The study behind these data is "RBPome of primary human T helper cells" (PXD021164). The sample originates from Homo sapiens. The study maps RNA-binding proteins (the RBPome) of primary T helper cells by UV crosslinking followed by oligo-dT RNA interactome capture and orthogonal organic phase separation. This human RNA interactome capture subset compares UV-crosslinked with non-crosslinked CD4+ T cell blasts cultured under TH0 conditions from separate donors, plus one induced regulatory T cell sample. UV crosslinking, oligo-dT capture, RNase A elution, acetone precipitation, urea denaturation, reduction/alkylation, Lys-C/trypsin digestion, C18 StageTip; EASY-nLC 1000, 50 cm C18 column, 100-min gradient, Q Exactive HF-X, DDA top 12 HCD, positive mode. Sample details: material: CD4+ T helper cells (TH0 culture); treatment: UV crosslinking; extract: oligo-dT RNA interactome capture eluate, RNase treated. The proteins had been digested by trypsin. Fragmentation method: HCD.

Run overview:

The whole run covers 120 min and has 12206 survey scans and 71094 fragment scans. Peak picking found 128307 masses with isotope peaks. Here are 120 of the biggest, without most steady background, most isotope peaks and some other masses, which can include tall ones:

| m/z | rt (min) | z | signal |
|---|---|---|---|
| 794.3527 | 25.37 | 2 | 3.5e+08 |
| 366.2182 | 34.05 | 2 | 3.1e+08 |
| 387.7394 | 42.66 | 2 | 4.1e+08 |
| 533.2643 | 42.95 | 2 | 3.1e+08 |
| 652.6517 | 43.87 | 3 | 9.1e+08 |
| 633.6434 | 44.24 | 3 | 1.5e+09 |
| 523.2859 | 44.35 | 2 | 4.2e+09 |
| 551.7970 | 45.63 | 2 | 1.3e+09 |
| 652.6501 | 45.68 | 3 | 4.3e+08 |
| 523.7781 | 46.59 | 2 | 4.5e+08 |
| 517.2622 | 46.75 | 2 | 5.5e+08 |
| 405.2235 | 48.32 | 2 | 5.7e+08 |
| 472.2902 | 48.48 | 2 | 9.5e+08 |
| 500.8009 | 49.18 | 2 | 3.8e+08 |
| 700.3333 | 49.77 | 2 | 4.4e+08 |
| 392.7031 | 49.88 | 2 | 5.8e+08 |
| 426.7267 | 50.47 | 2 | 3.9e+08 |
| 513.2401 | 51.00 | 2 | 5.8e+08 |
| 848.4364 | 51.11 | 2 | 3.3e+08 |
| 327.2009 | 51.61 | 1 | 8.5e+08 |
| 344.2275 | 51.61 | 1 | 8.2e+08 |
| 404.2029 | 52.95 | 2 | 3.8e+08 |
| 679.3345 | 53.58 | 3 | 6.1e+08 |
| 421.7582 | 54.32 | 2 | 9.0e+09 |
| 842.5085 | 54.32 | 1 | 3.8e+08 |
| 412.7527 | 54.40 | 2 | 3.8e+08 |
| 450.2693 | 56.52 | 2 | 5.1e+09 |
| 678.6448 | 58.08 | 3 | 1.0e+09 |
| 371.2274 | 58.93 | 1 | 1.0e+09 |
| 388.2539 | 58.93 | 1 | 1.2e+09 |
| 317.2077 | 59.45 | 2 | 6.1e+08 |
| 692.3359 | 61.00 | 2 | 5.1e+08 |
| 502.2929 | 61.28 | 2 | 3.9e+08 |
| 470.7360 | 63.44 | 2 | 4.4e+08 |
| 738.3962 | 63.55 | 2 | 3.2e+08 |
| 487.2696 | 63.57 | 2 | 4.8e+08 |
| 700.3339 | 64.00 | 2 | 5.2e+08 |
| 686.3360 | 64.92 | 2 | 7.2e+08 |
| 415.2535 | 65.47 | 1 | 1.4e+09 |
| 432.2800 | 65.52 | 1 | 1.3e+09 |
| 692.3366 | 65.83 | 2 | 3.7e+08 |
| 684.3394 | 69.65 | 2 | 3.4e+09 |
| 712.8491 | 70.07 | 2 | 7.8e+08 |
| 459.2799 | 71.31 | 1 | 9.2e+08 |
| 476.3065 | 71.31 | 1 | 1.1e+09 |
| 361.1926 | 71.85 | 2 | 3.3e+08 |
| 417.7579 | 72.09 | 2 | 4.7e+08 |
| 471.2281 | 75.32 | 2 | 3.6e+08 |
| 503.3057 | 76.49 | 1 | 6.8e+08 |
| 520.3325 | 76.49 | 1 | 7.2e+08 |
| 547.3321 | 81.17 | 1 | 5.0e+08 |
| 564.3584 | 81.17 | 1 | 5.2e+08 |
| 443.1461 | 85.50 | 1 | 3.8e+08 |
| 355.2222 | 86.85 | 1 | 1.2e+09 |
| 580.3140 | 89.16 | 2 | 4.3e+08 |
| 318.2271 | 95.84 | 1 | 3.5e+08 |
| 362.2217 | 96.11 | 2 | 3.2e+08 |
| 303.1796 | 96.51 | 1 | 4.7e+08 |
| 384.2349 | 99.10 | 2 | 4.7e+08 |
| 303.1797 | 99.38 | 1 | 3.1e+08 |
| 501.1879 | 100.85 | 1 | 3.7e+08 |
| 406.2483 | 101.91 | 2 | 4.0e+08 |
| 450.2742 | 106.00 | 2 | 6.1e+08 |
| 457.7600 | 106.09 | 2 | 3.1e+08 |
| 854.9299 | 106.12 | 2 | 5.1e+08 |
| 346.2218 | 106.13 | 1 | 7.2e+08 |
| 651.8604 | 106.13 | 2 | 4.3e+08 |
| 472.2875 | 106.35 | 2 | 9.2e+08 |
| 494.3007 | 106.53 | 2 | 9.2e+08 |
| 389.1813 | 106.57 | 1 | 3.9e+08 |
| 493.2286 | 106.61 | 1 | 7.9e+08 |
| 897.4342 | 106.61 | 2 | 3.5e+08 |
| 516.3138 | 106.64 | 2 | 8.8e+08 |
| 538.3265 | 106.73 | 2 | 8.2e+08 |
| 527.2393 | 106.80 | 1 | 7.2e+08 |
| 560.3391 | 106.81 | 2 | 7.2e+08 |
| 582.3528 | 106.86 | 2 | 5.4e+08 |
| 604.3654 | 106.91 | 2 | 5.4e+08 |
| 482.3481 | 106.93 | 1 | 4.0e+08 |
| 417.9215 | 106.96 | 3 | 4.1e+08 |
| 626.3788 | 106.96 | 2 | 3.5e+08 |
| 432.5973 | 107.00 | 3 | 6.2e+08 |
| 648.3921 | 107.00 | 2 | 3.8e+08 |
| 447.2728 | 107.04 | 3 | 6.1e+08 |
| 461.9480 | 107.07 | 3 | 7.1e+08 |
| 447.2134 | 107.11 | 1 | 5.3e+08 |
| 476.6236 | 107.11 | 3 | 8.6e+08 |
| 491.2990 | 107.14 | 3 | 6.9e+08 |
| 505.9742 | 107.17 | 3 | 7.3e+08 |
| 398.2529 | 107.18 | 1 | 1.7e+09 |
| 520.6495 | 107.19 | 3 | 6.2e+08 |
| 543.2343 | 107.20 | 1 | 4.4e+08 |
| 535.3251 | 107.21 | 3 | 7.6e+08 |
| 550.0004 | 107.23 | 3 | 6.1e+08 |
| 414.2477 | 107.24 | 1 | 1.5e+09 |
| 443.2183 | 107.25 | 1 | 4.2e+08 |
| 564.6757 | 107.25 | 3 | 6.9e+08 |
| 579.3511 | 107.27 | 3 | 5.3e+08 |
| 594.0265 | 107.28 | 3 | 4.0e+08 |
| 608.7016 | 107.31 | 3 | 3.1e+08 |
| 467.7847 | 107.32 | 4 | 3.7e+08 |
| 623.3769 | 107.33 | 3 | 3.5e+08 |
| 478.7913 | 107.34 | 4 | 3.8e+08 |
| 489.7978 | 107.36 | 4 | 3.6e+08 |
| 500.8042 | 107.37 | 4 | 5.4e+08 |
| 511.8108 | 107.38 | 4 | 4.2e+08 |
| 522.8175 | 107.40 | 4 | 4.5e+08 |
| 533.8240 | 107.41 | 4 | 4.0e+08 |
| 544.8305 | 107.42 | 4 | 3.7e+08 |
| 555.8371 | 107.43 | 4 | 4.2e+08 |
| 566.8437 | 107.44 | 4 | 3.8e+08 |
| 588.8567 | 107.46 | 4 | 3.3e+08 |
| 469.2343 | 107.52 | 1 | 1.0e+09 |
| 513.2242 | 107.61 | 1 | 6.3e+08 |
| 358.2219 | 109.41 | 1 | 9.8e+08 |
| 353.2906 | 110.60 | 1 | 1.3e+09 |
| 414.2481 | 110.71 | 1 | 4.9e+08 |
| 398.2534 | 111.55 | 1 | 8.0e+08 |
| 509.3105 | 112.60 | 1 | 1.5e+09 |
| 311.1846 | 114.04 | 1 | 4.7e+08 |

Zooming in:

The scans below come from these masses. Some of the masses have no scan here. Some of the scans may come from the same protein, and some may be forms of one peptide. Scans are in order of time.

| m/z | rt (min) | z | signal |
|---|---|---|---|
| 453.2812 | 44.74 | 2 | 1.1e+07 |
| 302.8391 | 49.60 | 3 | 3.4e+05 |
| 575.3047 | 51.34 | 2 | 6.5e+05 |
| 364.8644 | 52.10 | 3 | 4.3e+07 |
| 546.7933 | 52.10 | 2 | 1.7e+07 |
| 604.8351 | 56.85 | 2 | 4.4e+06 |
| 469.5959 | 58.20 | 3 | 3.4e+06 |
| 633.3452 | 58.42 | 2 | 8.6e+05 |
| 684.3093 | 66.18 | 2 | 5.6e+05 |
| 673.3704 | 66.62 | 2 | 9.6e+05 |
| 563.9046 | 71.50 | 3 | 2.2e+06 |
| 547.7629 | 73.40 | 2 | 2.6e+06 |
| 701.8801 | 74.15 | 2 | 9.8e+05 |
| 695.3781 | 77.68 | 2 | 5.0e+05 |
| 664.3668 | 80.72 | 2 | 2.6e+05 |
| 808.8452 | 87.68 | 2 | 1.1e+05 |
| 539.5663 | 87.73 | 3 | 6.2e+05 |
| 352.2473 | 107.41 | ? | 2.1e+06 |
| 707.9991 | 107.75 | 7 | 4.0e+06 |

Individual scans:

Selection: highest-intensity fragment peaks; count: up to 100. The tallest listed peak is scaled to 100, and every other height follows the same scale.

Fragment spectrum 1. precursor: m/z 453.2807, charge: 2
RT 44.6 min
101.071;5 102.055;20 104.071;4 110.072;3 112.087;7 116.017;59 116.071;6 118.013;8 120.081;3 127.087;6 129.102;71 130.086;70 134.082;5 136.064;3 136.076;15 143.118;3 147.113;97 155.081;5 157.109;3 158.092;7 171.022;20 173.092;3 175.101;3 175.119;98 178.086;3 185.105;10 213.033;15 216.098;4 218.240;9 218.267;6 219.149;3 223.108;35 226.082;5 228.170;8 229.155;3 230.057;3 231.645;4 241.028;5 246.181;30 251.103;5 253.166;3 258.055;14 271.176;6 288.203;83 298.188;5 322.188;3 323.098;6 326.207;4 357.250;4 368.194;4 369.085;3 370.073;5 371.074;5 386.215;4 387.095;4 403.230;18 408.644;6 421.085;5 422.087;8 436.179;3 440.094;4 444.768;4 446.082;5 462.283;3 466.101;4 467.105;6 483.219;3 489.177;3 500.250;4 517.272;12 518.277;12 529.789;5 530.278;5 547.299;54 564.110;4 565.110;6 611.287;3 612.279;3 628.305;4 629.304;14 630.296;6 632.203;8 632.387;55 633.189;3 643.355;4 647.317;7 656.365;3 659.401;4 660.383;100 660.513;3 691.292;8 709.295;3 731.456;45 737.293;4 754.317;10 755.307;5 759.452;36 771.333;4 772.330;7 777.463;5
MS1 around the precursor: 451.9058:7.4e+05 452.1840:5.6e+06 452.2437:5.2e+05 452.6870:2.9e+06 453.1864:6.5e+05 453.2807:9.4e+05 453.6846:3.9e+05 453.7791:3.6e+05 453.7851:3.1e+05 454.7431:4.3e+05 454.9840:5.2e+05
Match: no peptide assigned

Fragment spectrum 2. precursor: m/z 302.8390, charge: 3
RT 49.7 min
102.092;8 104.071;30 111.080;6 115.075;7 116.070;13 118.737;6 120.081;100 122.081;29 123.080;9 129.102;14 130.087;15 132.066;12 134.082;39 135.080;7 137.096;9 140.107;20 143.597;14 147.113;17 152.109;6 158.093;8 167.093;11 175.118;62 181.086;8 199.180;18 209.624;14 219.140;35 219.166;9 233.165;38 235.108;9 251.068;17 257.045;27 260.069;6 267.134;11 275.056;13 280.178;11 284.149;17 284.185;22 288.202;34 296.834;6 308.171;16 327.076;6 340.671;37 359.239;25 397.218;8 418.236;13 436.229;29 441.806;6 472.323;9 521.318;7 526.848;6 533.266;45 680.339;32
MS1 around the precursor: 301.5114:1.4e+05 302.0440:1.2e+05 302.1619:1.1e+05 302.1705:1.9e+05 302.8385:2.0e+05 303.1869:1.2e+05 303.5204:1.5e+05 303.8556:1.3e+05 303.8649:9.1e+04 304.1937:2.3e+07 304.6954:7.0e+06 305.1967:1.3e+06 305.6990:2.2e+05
Match: ILFDDKR
Match confidence: 99%
Annotation: imm(F) = 120.08, y_2-NH3++ = 143.60, y_2++ = 152.11, y_1-NH3+ = 158.09, y_1+ = 175.12, a_2+ = 199.18, y_3++ = 209.62, y_4++ = 267.13, p-H2O+++ = 296.83, y_5++ = 340.67, y_6++ = 397.22, y_3+ = 418.24, y_4+ = 533.27, y_5+ = 680.34

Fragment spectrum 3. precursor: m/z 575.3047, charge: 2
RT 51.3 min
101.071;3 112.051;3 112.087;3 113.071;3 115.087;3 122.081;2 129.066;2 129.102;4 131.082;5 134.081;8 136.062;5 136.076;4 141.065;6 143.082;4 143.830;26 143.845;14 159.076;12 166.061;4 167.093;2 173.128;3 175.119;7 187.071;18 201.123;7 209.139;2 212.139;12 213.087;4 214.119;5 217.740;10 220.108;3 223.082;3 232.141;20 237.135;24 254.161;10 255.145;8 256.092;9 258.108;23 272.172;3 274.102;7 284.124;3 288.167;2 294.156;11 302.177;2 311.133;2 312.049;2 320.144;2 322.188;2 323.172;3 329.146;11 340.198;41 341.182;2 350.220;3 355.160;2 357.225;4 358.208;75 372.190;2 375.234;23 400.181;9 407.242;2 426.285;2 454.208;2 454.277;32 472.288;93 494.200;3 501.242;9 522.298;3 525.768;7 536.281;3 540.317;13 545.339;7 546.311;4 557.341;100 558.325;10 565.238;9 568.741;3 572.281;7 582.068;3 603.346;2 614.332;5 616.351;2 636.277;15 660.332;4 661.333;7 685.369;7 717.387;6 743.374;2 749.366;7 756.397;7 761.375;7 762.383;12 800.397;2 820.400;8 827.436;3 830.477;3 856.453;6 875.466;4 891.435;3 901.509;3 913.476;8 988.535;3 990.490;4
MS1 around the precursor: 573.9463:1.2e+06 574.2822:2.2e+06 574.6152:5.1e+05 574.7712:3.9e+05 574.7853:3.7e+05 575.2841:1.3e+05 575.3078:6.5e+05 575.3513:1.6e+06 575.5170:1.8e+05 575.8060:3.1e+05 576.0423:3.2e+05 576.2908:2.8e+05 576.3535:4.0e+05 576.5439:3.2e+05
Match: VHIE(+57.02)IGPDGR
Match confidence: 35%
Annotation: imm(R-NH3) = 112.09, y_1+ = 175.12, a_2+ = 209.14, y_2+ = 232.14, b_2+ = 237.14, b_3+ = 350.22, y_5+ = 501.24, y_9++ = 525.77, b_4+ = 536.28, y_6+ = 614.33, y_7+ = 800.40, y_8+ = 913.48

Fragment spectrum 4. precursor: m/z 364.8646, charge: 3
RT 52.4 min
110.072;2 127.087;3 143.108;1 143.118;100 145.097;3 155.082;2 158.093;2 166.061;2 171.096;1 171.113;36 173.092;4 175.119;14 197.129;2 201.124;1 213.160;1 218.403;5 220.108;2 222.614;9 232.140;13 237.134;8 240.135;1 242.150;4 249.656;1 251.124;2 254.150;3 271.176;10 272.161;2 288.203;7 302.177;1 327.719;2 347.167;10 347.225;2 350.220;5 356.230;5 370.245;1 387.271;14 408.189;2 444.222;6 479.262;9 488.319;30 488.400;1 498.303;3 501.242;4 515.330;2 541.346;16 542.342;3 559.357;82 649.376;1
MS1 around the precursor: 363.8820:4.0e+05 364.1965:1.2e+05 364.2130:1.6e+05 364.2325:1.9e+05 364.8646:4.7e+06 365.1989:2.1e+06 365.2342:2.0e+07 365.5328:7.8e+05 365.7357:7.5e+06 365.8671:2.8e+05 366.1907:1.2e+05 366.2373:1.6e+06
Match: VHIEIGPDGR
Match confidence: 99%
Annotation: imm(H) = 110.07, y_1-NH3+ = 158.09, y_1+ = 175.12, y_4++ = 222.61, y_2+ = 232.14, b_2+ = 237.13, b_4++ = 240.14, y_5++ = 251.12, y_3+ = 347.17, b_3+ = 350.22, y_4+ = 444.22, b_4+ = 479.26, y_5+ = 501.24

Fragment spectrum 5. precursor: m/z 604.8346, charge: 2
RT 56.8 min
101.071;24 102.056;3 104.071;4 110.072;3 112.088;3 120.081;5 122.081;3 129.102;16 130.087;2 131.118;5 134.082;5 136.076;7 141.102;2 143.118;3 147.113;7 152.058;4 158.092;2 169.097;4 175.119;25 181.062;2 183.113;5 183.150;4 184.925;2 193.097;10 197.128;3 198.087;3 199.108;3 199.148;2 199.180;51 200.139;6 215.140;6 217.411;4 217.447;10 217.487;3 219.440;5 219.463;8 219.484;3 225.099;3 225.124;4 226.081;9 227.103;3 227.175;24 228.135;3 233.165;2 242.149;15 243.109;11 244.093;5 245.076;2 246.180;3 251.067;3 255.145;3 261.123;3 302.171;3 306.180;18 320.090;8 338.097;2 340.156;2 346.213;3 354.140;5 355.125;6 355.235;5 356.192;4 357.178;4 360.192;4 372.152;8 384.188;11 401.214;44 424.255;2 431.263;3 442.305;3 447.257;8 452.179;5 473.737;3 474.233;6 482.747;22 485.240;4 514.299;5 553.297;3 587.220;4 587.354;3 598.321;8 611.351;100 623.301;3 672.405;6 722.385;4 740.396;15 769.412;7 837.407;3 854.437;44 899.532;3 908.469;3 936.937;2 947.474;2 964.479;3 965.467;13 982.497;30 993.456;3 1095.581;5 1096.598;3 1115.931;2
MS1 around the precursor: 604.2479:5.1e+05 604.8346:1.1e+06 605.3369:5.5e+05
Match: ILQNEPLPER
Match confidence: 99%
Annotation: imm(Q) = 101.07, imm(E) = 102.06, imm(R-NH3) = 112.09, y_1-NH3+ = 158.09, y_1+ = 175.12, EP-CO internal = 199.11, a_2+ = 199.18, NE-H2O internal = 226.08, EP internal = 227.10, b_2+ = 227.18, LQ internal = 242.15, QN internal = 243.11, NE internal = 244.09, y_5++ = 306.18, QNE-H2O internal = 354.14, b_3+ = 355.24, LQN internal = 356.19, QNE internal = 372.15, y_3-NH3+ = 384.19, y_3+ = 401.21, y_8-H2O++ = 482.75, y_4+ = 514.30, b_5+ = 598.32, y_5+ = 611.35, y_6-H2O+ = 722.39, y_6+ = 740.40, y_7-NH3+ = 837.41, y_7+ = 854.44, y_8-H2O+ = 964.48, y_8-NH3+ = 965.47, y_8+ = 982.50, y_9+ = 1095.58

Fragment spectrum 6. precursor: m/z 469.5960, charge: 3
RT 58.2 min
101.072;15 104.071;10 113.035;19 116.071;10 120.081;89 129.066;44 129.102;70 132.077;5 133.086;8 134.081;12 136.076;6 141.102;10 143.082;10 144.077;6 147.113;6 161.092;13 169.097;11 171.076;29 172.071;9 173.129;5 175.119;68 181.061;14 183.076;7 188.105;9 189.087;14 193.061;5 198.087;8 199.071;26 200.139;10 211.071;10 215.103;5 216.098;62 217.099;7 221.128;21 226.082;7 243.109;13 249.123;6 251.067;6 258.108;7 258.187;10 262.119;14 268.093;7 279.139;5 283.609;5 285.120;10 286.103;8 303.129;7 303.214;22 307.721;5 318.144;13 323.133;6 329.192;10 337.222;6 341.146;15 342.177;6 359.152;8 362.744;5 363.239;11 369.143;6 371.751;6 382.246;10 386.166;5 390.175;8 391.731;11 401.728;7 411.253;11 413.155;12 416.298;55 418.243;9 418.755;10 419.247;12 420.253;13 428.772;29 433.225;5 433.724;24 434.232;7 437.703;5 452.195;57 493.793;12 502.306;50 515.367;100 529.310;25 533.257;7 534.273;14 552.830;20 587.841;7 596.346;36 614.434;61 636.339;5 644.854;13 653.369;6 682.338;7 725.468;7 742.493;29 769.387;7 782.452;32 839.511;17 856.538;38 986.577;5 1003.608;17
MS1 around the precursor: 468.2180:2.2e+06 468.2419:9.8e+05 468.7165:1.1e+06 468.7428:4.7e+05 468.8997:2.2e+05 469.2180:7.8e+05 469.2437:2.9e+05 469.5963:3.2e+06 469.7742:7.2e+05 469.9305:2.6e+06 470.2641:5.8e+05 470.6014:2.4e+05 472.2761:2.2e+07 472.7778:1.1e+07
Match: TNSTFNQVVLKR
Match confidence: 99%
Annotation: imm(Q) = 101.07, imm(F) = 120.08, ST-CO internal = 161.09, ST-H2O internal = 171.08, y_1+ = 175.12, a_2+ = 188.11, ST internal = 189.09, b_2-H2O+ = 198.09, b_2-NH3+ = 199.07, y_3-NH3++ = 200.14, b_2+ = 216.10, TF-CO internal = 221.13, NQ internal = 243.11, TF internal = 249.12, y_4++ = 258.19, FN internal = 262.12, b_3-H2O+ = 285.12, b_3-NH3+ = 286.10, b_3+ = 303.13, y_2+ = 303.21, y_5++ = 307.72, NQV internal = 342.18, y_6-NH3++ = 363.24, y_6++ = 371.75, b_4-H2O+ = 386.17, FNQ internal = 390.18, y_3+ = 416.30, y_7++ = 428.77, y_8-NH3++ = 493.79, y_8++ = 502.31, y_4+ = 515.37, y_9++ = 552.83, y_10++ = 596.35, y_5+ = 614.43, y_11-NH3++ = 644.85, y_11++ = 653.37, y_6-NH3+ = 725.47, y_6+ = 742.49, y_7-NH3+ = 839.51, y_7+ = 856.54, y_8-NH3+ = 986.58, y_8+ = 1003.61

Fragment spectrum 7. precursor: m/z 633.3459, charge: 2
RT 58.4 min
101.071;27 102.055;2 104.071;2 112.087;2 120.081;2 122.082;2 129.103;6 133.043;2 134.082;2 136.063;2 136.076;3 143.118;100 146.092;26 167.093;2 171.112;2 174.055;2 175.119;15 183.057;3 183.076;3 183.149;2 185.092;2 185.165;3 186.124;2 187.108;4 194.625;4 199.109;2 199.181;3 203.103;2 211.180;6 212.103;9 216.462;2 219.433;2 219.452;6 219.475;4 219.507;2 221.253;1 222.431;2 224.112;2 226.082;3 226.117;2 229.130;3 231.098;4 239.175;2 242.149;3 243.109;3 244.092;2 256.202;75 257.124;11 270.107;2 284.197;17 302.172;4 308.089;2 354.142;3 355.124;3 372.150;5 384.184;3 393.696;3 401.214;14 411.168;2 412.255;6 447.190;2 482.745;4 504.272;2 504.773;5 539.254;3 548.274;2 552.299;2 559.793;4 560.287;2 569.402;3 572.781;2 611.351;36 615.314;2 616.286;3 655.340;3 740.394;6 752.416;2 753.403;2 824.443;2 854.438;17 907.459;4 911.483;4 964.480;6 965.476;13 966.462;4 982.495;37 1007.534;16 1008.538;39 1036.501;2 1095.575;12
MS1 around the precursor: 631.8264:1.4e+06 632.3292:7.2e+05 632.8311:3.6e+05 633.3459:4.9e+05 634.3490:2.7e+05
Compared with scan 5, this peptide measures about 57.02 Da heavier. Shared peaks include scan 5's y_1+, y_3+, y_5+, y_6+, y_7+, y_8+ and y_9+. Shifted by that mass: that scan's b_2+ to 284.20, b_3+ to 412.26, b_5+ to 655.34.
Match: (+57.02)-ILQNEPLPER
Match confidence: 85%
Annotation: imm(Q) = 101.07, imm(E) = 102.06, imm(R-NH3) = 112.09, a_1+ = 143.12, b_1+ = 171.11, y_1+ = 175.12, NE-H2O internal = 226.08, LQ internal = 242.15, QN internal = 243.11, NE internal = 244.09, a_2+ = 256.20, b_2+ = 284.20, QNE-H2O internal = 354.14, QNE internal = 372.15, y_3-NH3+ = 384.18, y_3+ = 401.21, b_3+ = 412.26, y_8-H2O++ = 482.75, y_5+ = 611.35, b_5+ = 655.34, y_6+ = 740.39, y_7+ = 854.44, y_8-H2O+ = 964.48, y_8-NH3+ = 965.48, y_8+ = 982.50, y_9+ = 1095.58

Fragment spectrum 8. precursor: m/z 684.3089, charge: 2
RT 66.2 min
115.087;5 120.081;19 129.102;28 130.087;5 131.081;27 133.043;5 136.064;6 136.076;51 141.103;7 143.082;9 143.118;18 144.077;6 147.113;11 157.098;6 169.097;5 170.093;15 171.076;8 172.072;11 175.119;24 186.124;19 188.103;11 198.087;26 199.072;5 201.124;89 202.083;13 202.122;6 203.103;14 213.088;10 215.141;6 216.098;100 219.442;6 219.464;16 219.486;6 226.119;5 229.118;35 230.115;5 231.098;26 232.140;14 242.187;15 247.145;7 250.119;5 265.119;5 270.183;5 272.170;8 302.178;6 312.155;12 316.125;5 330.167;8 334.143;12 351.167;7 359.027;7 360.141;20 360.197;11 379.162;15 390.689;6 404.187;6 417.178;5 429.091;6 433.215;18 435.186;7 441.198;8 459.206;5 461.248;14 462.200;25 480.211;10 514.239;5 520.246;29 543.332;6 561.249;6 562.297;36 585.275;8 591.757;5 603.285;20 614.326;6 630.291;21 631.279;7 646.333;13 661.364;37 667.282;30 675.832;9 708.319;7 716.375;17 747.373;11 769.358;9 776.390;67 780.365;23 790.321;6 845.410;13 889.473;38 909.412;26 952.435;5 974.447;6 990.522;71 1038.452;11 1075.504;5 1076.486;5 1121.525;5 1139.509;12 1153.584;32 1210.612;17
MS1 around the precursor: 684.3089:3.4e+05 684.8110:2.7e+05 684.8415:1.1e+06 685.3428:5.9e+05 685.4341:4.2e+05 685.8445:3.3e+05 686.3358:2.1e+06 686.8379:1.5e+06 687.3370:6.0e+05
Match: DITEEIM(+15.99)SGGGSR
Match confidence: 99%
Annotation: GGG internal = 172.07, y_1+ = 175.12, a_2+ = 201.12, SGG internal = 202.08, b_2+ = 229.12, b_3-H2O+ = 312.16, b_3+ = 330.17, y_7++ = 334.14, TEE internal = 360.14, y_8++ = 390.69, y_5+ = 433.22, b_4-H2O+ = 441.20, b_4+ = 459.21, y_6+ = 520.25, y_11-H2O++ = 561.25, y_7-CH4SO+ = 603.29, y_7+ = 667.28, y_8+ = 780.37, y_9-CH4SO+ = 845.41, y_9+ = 909.41, y_10-CH4SO+ = 974.45, y_10+ = 1038.45, y_11-CH4SO+ = 1075.50, y_11+ = 1139.51

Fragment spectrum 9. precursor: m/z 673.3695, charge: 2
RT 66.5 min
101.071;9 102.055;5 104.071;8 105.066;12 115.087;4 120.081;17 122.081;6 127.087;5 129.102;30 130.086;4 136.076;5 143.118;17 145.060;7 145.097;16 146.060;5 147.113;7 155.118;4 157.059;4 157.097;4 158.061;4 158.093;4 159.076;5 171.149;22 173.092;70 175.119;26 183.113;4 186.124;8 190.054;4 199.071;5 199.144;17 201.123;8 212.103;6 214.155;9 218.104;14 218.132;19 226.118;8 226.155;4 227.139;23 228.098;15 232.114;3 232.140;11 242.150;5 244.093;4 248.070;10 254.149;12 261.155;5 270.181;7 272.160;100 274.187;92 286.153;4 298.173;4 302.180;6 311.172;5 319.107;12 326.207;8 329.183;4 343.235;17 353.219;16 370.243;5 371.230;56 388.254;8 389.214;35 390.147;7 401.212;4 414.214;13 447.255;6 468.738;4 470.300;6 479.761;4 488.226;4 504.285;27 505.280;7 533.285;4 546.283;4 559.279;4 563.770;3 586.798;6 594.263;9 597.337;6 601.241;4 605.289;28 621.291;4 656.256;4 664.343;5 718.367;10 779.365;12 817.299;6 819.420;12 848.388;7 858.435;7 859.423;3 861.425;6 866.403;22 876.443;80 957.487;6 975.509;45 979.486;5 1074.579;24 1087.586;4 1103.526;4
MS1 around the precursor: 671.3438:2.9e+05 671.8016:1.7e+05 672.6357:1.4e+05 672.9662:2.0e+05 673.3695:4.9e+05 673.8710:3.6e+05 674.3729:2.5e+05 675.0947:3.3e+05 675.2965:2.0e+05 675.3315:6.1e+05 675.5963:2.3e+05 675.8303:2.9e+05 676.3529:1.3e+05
Match: TAVVVGTITDDVR
Match confidence: 99%
Annotation: VG-CO internal = 129.10, a_2+ = 145.10, VG internal = 157.10, y_1-NH3+ = 158.09, GT internal = 159.08, VV-CO internal = 171.15, b_2+ = 173.09, y_1+ = 175.12, VV internal = 199.14, b_3-H2O+ = 254.15, AVV internal = 270.18, b_3+ = 272.16, y_2+ = 274.19, a_4+ = 343.24, b_4-H2O+ = 353.22, b_4+ = 371.23, y_3+ = 389.21, y_7-H2O++ = 401.21, b_5+ = 470.30, y_5+ = 605.29, y_6+ = 718.37, y_7+ = 819.42, y_8-H2O+ = 858.44, y_8-NH3+ = 859.42, y_8+ = 876.44, y_9+ = 975.51, y_10+ = 1074.58

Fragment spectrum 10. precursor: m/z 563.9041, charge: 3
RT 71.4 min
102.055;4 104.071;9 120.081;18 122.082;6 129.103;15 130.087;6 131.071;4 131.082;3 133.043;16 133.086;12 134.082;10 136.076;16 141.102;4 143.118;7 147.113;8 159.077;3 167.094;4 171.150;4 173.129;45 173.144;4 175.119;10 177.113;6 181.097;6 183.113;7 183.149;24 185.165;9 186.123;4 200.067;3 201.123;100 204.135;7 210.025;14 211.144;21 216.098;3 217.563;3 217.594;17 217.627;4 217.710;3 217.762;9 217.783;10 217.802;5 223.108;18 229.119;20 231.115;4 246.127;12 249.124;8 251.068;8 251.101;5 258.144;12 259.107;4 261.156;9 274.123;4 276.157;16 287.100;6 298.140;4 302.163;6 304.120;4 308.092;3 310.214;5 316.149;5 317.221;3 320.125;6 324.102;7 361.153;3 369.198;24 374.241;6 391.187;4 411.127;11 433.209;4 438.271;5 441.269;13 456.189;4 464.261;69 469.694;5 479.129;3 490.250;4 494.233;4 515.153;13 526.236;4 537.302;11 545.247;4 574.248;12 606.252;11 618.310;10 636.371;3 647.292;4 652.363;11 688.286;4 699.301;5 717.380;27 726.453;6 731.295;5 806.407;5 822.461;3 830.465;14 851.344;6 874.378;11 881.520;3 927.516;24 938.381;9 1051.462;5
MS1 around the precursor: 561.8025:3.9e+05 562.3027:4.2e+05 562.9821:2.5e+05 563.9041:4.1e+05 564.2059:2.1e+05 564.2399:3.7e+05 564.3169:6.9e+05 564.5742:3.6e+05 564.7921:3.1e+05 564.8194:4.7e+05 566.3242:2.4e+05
Match: DLSYC(+57.02)LSGM(+15.99)YDH(+57.02)R
Match confidence: 75%
Annotation: imm(C(cam)) = 133.04, imm(Y) = 136.08, y_1+ = 175.12, a_2+ = 201.12, b_2+ = 229.12, LSG internal = 258.14, b_3-H2O+ = 298.14, b_3+ = 316.15, C(+57.02)LS internal = 361.15, y_2+ = 369.20, y_7++ = 469.69, y_8-CH4SO++ = 494.23, y_8++ = 526.24, y_9-CH4SO++ = 574.25, y_9++ = 606.25, y_4+ = 647.29, y_11-CH4SO++ = 699.30, y_11++ = 731.30, y_6+ = 851.34, y_7-CH4SO+ = 874.38, y_7+ = 938.38, y_8+ = 1051.46

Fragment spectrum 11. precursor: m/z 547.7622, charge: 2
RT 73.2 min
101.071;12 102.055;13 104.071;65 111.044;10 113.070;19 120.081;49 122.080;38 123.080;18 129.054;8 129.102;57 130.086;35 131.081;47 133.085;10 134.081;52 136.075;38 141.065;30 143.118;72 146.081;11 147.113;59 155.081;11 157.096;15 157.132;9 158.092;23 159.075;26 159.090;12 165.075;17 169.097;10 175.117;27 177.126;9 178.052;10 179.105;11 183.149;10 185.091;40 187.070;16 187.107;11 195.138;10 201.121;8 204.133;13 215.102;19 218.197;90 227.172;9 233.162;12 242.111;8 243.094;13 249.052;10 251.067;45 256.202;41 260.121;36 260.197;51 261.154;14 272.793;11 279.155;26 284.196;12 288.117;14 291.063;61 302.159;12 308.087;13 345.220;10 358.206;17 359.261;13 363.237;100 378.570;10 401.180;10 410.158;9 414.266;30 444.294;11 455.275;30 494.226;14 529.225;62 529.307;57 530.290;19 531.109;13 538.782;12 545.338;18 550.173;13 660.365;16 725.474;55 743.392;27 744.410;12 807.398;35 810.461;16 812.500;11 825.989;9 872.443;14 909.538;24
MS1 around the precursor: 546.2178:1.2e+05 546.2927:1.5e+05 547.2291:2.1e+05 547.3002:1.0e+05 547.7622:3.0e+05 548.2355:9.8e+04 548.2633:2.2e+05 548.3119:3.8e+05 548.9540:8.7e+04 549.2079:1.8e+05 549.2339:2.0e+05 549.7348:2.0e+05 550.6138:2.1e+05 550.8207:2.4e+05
Match: (+57.02)-TEM(+15.99)DWVLK
Match confidence: 80%
Other candidates: TE(+57.02)M(+15.99)DWVLK 5%
These differ only in where the modification sits.
Annotation (first sequence): imm(E) = 102.06, y_1-H2O+ = 129.10, y_1-NH3+ = 130.09, a_1+ = 131.08, y_1+ = 147.11, b_1+ = 159.08, imm(W) = 159.09, a_2+ = 260.12, y_2+ = 260.20, b_2+ = 288.12, y_3+ = 359.26, y_4+ = 545.34, b_4+ = 550.17, y_5+ = 660.37, y_6+ = 807.40, y_7-CH4SO+ = 872.44

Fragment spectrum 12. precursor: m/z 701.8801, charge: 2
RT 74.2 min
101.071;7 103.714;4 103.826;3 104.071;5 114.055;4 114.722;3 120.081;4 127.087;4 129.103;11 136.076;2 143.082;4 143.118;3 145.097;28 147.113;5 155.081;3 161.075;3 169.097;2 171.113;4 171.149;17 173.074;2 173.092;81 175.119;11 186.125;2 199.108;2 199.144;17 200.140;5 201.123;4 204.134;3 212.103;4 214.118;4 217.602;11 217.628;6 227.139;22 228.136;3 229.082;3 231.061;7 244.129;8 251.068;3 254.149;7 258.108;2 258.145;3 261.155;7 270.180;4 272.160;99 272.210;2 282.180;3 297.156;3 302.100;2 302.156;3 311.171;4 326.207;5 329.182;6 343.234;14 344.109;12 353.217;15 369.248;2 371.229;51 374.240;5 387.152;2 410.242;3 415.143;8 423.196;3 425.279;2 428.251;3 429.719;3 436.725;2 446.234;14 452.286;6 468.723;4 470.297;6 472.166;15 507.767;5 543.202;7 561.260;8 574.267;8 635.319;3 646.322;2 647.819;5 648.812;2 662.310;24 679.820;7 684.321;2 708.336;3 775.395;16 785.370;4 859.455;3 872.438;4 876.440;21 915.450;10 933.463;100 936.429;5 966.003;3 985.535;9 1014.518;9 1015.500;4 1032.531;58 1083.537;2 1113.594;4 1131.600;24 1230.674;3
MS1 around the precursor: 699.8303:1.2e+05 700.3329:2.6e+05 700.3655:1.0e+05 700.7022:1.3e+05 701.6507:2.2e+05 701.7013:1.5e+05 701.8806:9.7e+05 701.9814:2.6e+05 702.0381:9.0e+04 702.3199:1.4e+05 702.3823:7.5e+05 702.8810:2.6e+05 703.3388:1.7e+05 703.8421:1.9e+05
Relative to scan 9, this peptide measures about 57.02 Da heavier. Recurring here: that scan's b_2+, b_3+, b_4+, b_5+ and y_1+. Moved by the same mass: scan 9's y_3+ to 446.23, y_5+ to 662.31, y_6+ to 775.40, y_7+ to 876.44, y_8+ to 933.46.
Match: TAVVVGTITDD(+57.02)VR
Match confidence: 70%
Annotation: AV-CO internal = 143.12, a_2+ = 145.10, b_2-H2O+ = 155.08, AV internal = 171.11, VV-CO internal = 171.15, b_2+ = 173.09, y_1+ = 175.12, VV internal = 199.14, b_3-H2O+ = 254.15, VGT internal = 258.15, AVV internal = 270.18, b_3+ = 272.16, a_4+ = 343.23, b_4-H2O+ = 353.22, AVVV internal = 369.25, b_4+ = 371.23, DD(+57.02)V internal = 387.15, y_7-H2O++ = 429.72, y_3+ = 446.23, b_5-H2O+ = 452.29, b_5+ = 470.30, y_9-H2O++ = 507.77, y_4+ = 561.26, y_5+ = 662.31, y_6+ = 775.40, y_7+ = 876.44, y_8-H2O+ = 915.45, y_8+ = 933.46, y_9-H2O+ = 1014.52, y_9-NH3+ = 1015.50, y_9+ = 1032.53, y_10-H2O+ = 1113.59, y_10+ = 1131.60, y_11+ = 1230.67

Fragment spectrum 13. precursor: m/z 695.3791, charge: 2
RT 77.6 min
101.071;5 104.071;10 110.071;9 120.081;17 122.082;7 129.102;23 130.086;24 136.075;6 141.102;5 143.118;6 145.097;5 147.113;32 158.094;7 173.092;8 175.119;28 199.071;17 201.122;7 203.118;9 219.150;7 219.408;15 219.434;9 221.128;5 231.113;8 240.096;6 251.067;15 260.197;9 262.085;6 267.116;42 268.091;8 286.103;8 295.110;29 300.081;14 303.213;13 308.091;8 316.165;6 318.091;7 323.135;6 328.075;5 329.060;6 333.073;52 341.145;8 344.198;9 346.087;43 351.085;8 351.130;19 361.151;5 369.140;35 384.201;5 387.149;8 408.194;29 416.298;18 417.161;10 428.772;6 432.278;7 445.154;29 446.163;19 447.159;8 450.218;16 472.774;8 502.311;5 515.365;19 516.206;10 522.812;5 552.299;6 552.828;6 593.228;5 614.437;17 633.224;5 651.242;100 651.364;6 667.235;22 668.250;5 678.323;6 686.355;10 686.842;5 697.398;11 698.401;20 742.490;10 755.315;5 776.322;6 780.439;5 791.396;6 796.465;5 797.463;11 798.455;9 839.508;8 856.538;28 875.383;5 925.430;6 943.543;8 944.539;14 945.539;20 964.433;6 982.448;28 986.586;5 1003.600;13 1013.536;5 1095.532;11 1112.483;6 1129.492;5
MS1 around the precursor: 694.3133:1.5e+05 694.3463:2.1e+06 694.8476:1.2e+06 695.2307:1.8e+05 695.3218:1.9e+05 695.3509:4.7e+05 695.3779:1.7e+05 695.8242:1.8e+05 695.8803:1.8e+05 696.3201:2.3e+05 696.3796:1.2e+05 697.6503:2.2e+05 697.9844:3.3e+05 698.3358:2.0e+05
Compared with scan 6, this peptide measures about 17.02 Da lighter. Recurring here: scan 6's y_4+, y_5+, y_6+, y_7+, y_7++, y_8+, y_8++ and y_9++. Moved by the same mass: that scan's b_2+ to 199.07, b_3+ to 286.10.
Match: TN(-17.03)STFNQVVLKR
Match confidence: 75%
Annotation: imm(Q) = 101.07, imm(F) = 120.08, y_1-NH3+ = 158.09, y_1+ = 175.12, b_2+ = 199.07, b_3-H2O+ = 268.09, b_3+ = 286.10, y_2+ = 303.21, b_4-H2O+ = 369.14, b_4+ = 387.15, y_3+ = 416.30, y_7++ = 428.77, y_8++ = 502.31, y_4+ = 515.37, b_5-H2O+ = 516.21, y_9++ = 552.83, y_5+ = 614.44, y_6+ = 742.49, b_7+ = 776.32, y_7-NH3+ = 839.51, y_7+ = 856.54, b_8+ = 875.38, y_8-NH3+ = 986.59, y_8+ = 1003.60

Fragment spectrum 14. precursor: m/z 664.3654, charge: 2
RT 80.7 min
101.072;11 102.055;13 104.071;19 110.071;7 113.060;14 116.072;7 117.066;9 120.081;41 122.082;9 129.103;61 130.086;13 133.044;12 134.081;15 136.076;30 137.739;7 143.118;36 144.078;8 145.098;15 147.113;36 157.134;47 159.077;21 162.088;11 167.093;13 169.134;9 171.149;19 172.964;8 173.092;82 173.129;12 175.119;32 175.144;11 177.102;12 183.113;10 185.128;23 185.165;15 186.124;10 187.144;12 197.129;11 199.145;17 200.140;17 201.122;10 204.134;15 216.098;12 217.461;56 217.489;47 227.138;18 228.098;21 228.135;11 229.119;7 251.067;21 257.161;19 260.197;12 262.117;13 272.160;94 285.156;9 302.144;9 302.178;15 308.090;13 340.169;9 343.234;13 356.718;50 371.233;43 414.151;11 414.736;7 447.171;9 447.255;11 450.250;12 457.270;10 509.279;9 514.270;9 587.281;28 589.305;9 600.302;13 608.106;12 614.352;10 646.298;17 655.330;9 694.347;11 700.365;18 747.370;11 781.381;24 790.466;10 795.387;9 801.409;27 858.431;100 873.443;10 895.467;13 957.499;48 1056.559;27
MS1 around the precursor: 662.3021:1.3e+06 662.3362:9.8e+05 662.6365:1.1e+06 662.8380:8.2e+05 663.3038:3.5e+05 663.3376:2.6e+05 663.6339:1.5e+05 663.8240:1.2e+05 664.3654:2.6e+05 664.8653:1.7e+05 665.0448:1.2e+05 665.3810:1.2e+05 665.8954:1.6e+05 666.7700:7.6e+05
Match: TAVVVGTITD(-18.01)DVR
Match confidence: 35%
Other candidates: TAVVVGTITDD(-18.01)VR 35%; TAVVVGTIT(-18.01)DDVR 20%
These differ only in where the modification sits.
Annotation (first sequence): a_2+ = 145.10, b_2+ = 173.09, y_1+ = 175.12, y_2-NH3+ = 257.16, b_3+ = 272.16, a_4+ = 343.23, b_4+ = 371.23, y_5+ = 587.28, y_6+ = 700.37, y_7+ = 801.41, y_8+ = 858.43, y_9+ = 957.50, y_10+ = 1056.56

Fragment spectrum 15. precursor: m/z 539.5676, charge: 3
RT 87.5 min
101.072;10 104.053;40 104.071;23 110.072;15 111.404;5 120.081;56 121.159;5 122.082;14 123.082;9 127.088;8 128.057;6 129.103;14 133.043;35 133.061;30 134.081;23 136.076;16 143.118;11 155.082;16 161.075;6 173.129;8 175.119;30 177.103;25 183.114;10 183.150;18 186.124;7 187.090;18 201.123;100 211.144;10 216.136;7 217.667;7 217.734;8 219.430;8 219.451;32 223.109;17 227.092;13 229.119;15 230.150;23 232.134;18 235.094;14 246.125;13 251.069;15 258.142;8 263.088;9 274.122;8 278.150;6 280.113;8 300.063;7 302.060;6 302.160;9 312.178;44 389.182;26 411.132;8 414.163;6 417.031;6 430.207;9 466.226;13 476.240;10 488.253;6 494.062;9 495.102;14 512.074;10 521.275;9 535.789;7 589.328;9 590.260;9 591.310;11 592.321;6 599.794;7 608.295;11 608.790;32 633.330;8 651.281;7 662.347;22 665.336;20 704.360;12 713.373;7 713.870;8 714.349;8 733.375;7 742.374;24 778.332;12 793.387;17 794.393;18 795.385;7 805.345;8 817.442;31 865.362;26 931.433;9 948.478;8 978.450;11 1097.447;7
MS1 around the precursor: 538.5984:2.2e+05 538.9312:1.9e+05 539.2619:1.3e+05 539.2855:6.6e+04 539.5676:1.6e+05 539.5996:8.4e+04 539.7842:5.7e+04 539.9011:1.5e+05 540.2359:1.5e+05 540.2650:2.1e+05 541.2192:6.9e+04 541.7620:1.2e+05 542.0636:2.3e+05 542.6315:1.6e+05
Match: DLSYC(+57.02)LSGMYDHR
Match confidence: 99%
Annotation: imm(M) = 104.05, imm(H) = 110.07, imm(C(cam)) = 133.04, imm(Y) = 136.08, y_1+ = 175.12, a_2+ = 201.12, b_2+ = 229.12, y_2+ = 312.18, SYC(+57.02) internal = 411.13, y_10++ = 651.28, y_6+ = 778.33, y_7+ = 865.36, y_8+ = 978.45

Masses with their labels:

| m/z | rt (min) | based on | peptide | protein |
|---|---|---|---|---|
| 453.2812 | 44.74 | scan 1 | unassigned | - |
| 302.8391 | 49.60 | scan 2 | ILFDDKR | YTHDC2 |
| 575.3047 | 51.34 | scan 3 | VHIE(+57.02)IGPDGR (only a guess) | HNRNPF (or a close relative), if the peptide is right |
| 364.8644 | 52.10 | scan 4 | VHIEIGPDGR | HNRNPF (or a close relative) |
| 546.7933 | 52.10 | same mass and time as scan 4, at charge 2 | VHIEIGPDGR | HNRNPF (or a close relative) |
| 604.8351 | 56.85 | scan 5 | ILQNEPLPER | STAU1 |
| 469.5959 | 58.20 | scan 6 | TNSTFNQVVLKR | RPL18 |
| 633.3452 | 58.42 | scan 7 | (+57.02)-ILQNEPLPER | STAU1 |
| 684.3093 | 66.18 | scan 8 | DITEEIM(+15.99)SGGGSR | EIF4G3 |
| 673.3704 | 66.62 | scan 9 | TAVVVGTITDDVR | RPL18 |
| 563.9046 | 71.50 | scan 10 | DLSYC(+57.02)LSGM(+15.99)YDH(+57.02)R (uncertain) | HNRNPF, if the peptide is right |
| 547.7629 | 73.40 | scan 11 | (+57.02)-TEM(+15.99)DWVLK (site uncertain) | HNRNPF |
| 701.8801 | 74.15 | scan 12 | TAVVVGTITDD(+57.02)VR (uncertain) | RPL18, if the peptide is right |
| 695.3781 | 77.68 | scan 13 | TN(-17.03)STFNQVVLKR (uncertain) | RPL18, if the peptide is right |
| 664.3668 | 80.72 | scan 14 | TAVVVGTITD(-18.01)DVR (site uncertain) | RPL18 |
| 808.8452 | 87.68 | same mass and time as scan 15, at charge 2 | DLSYC(+57.02)LSGMYDHR | HNRNPF |
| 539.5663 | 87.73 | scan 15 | DLSYC(+57.02)LSGMYDHR | HNRNPF |
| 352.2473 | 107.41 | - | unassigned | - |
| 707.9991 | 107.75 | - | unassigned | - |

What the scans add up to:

- Scans 4, 11 and 15: 3 peptides of Heterogeneous nuclear ribonucleoprotein F (HNRNPF, P52597). These scans cover residues 91-98, 263-275 and 317-326 of its 415 residues. 1 of the peptides could also come from a close relative. Scans 3 and 10 may belong here too.
- Scans 6, 9 and 14: 2 peptides of Large ribosomal subunit protein eL18 (RPL18, Q07020). These scans cover residues 39-50 and 79-91 of its 188 residues. Scans 12 and 13 may belong here too.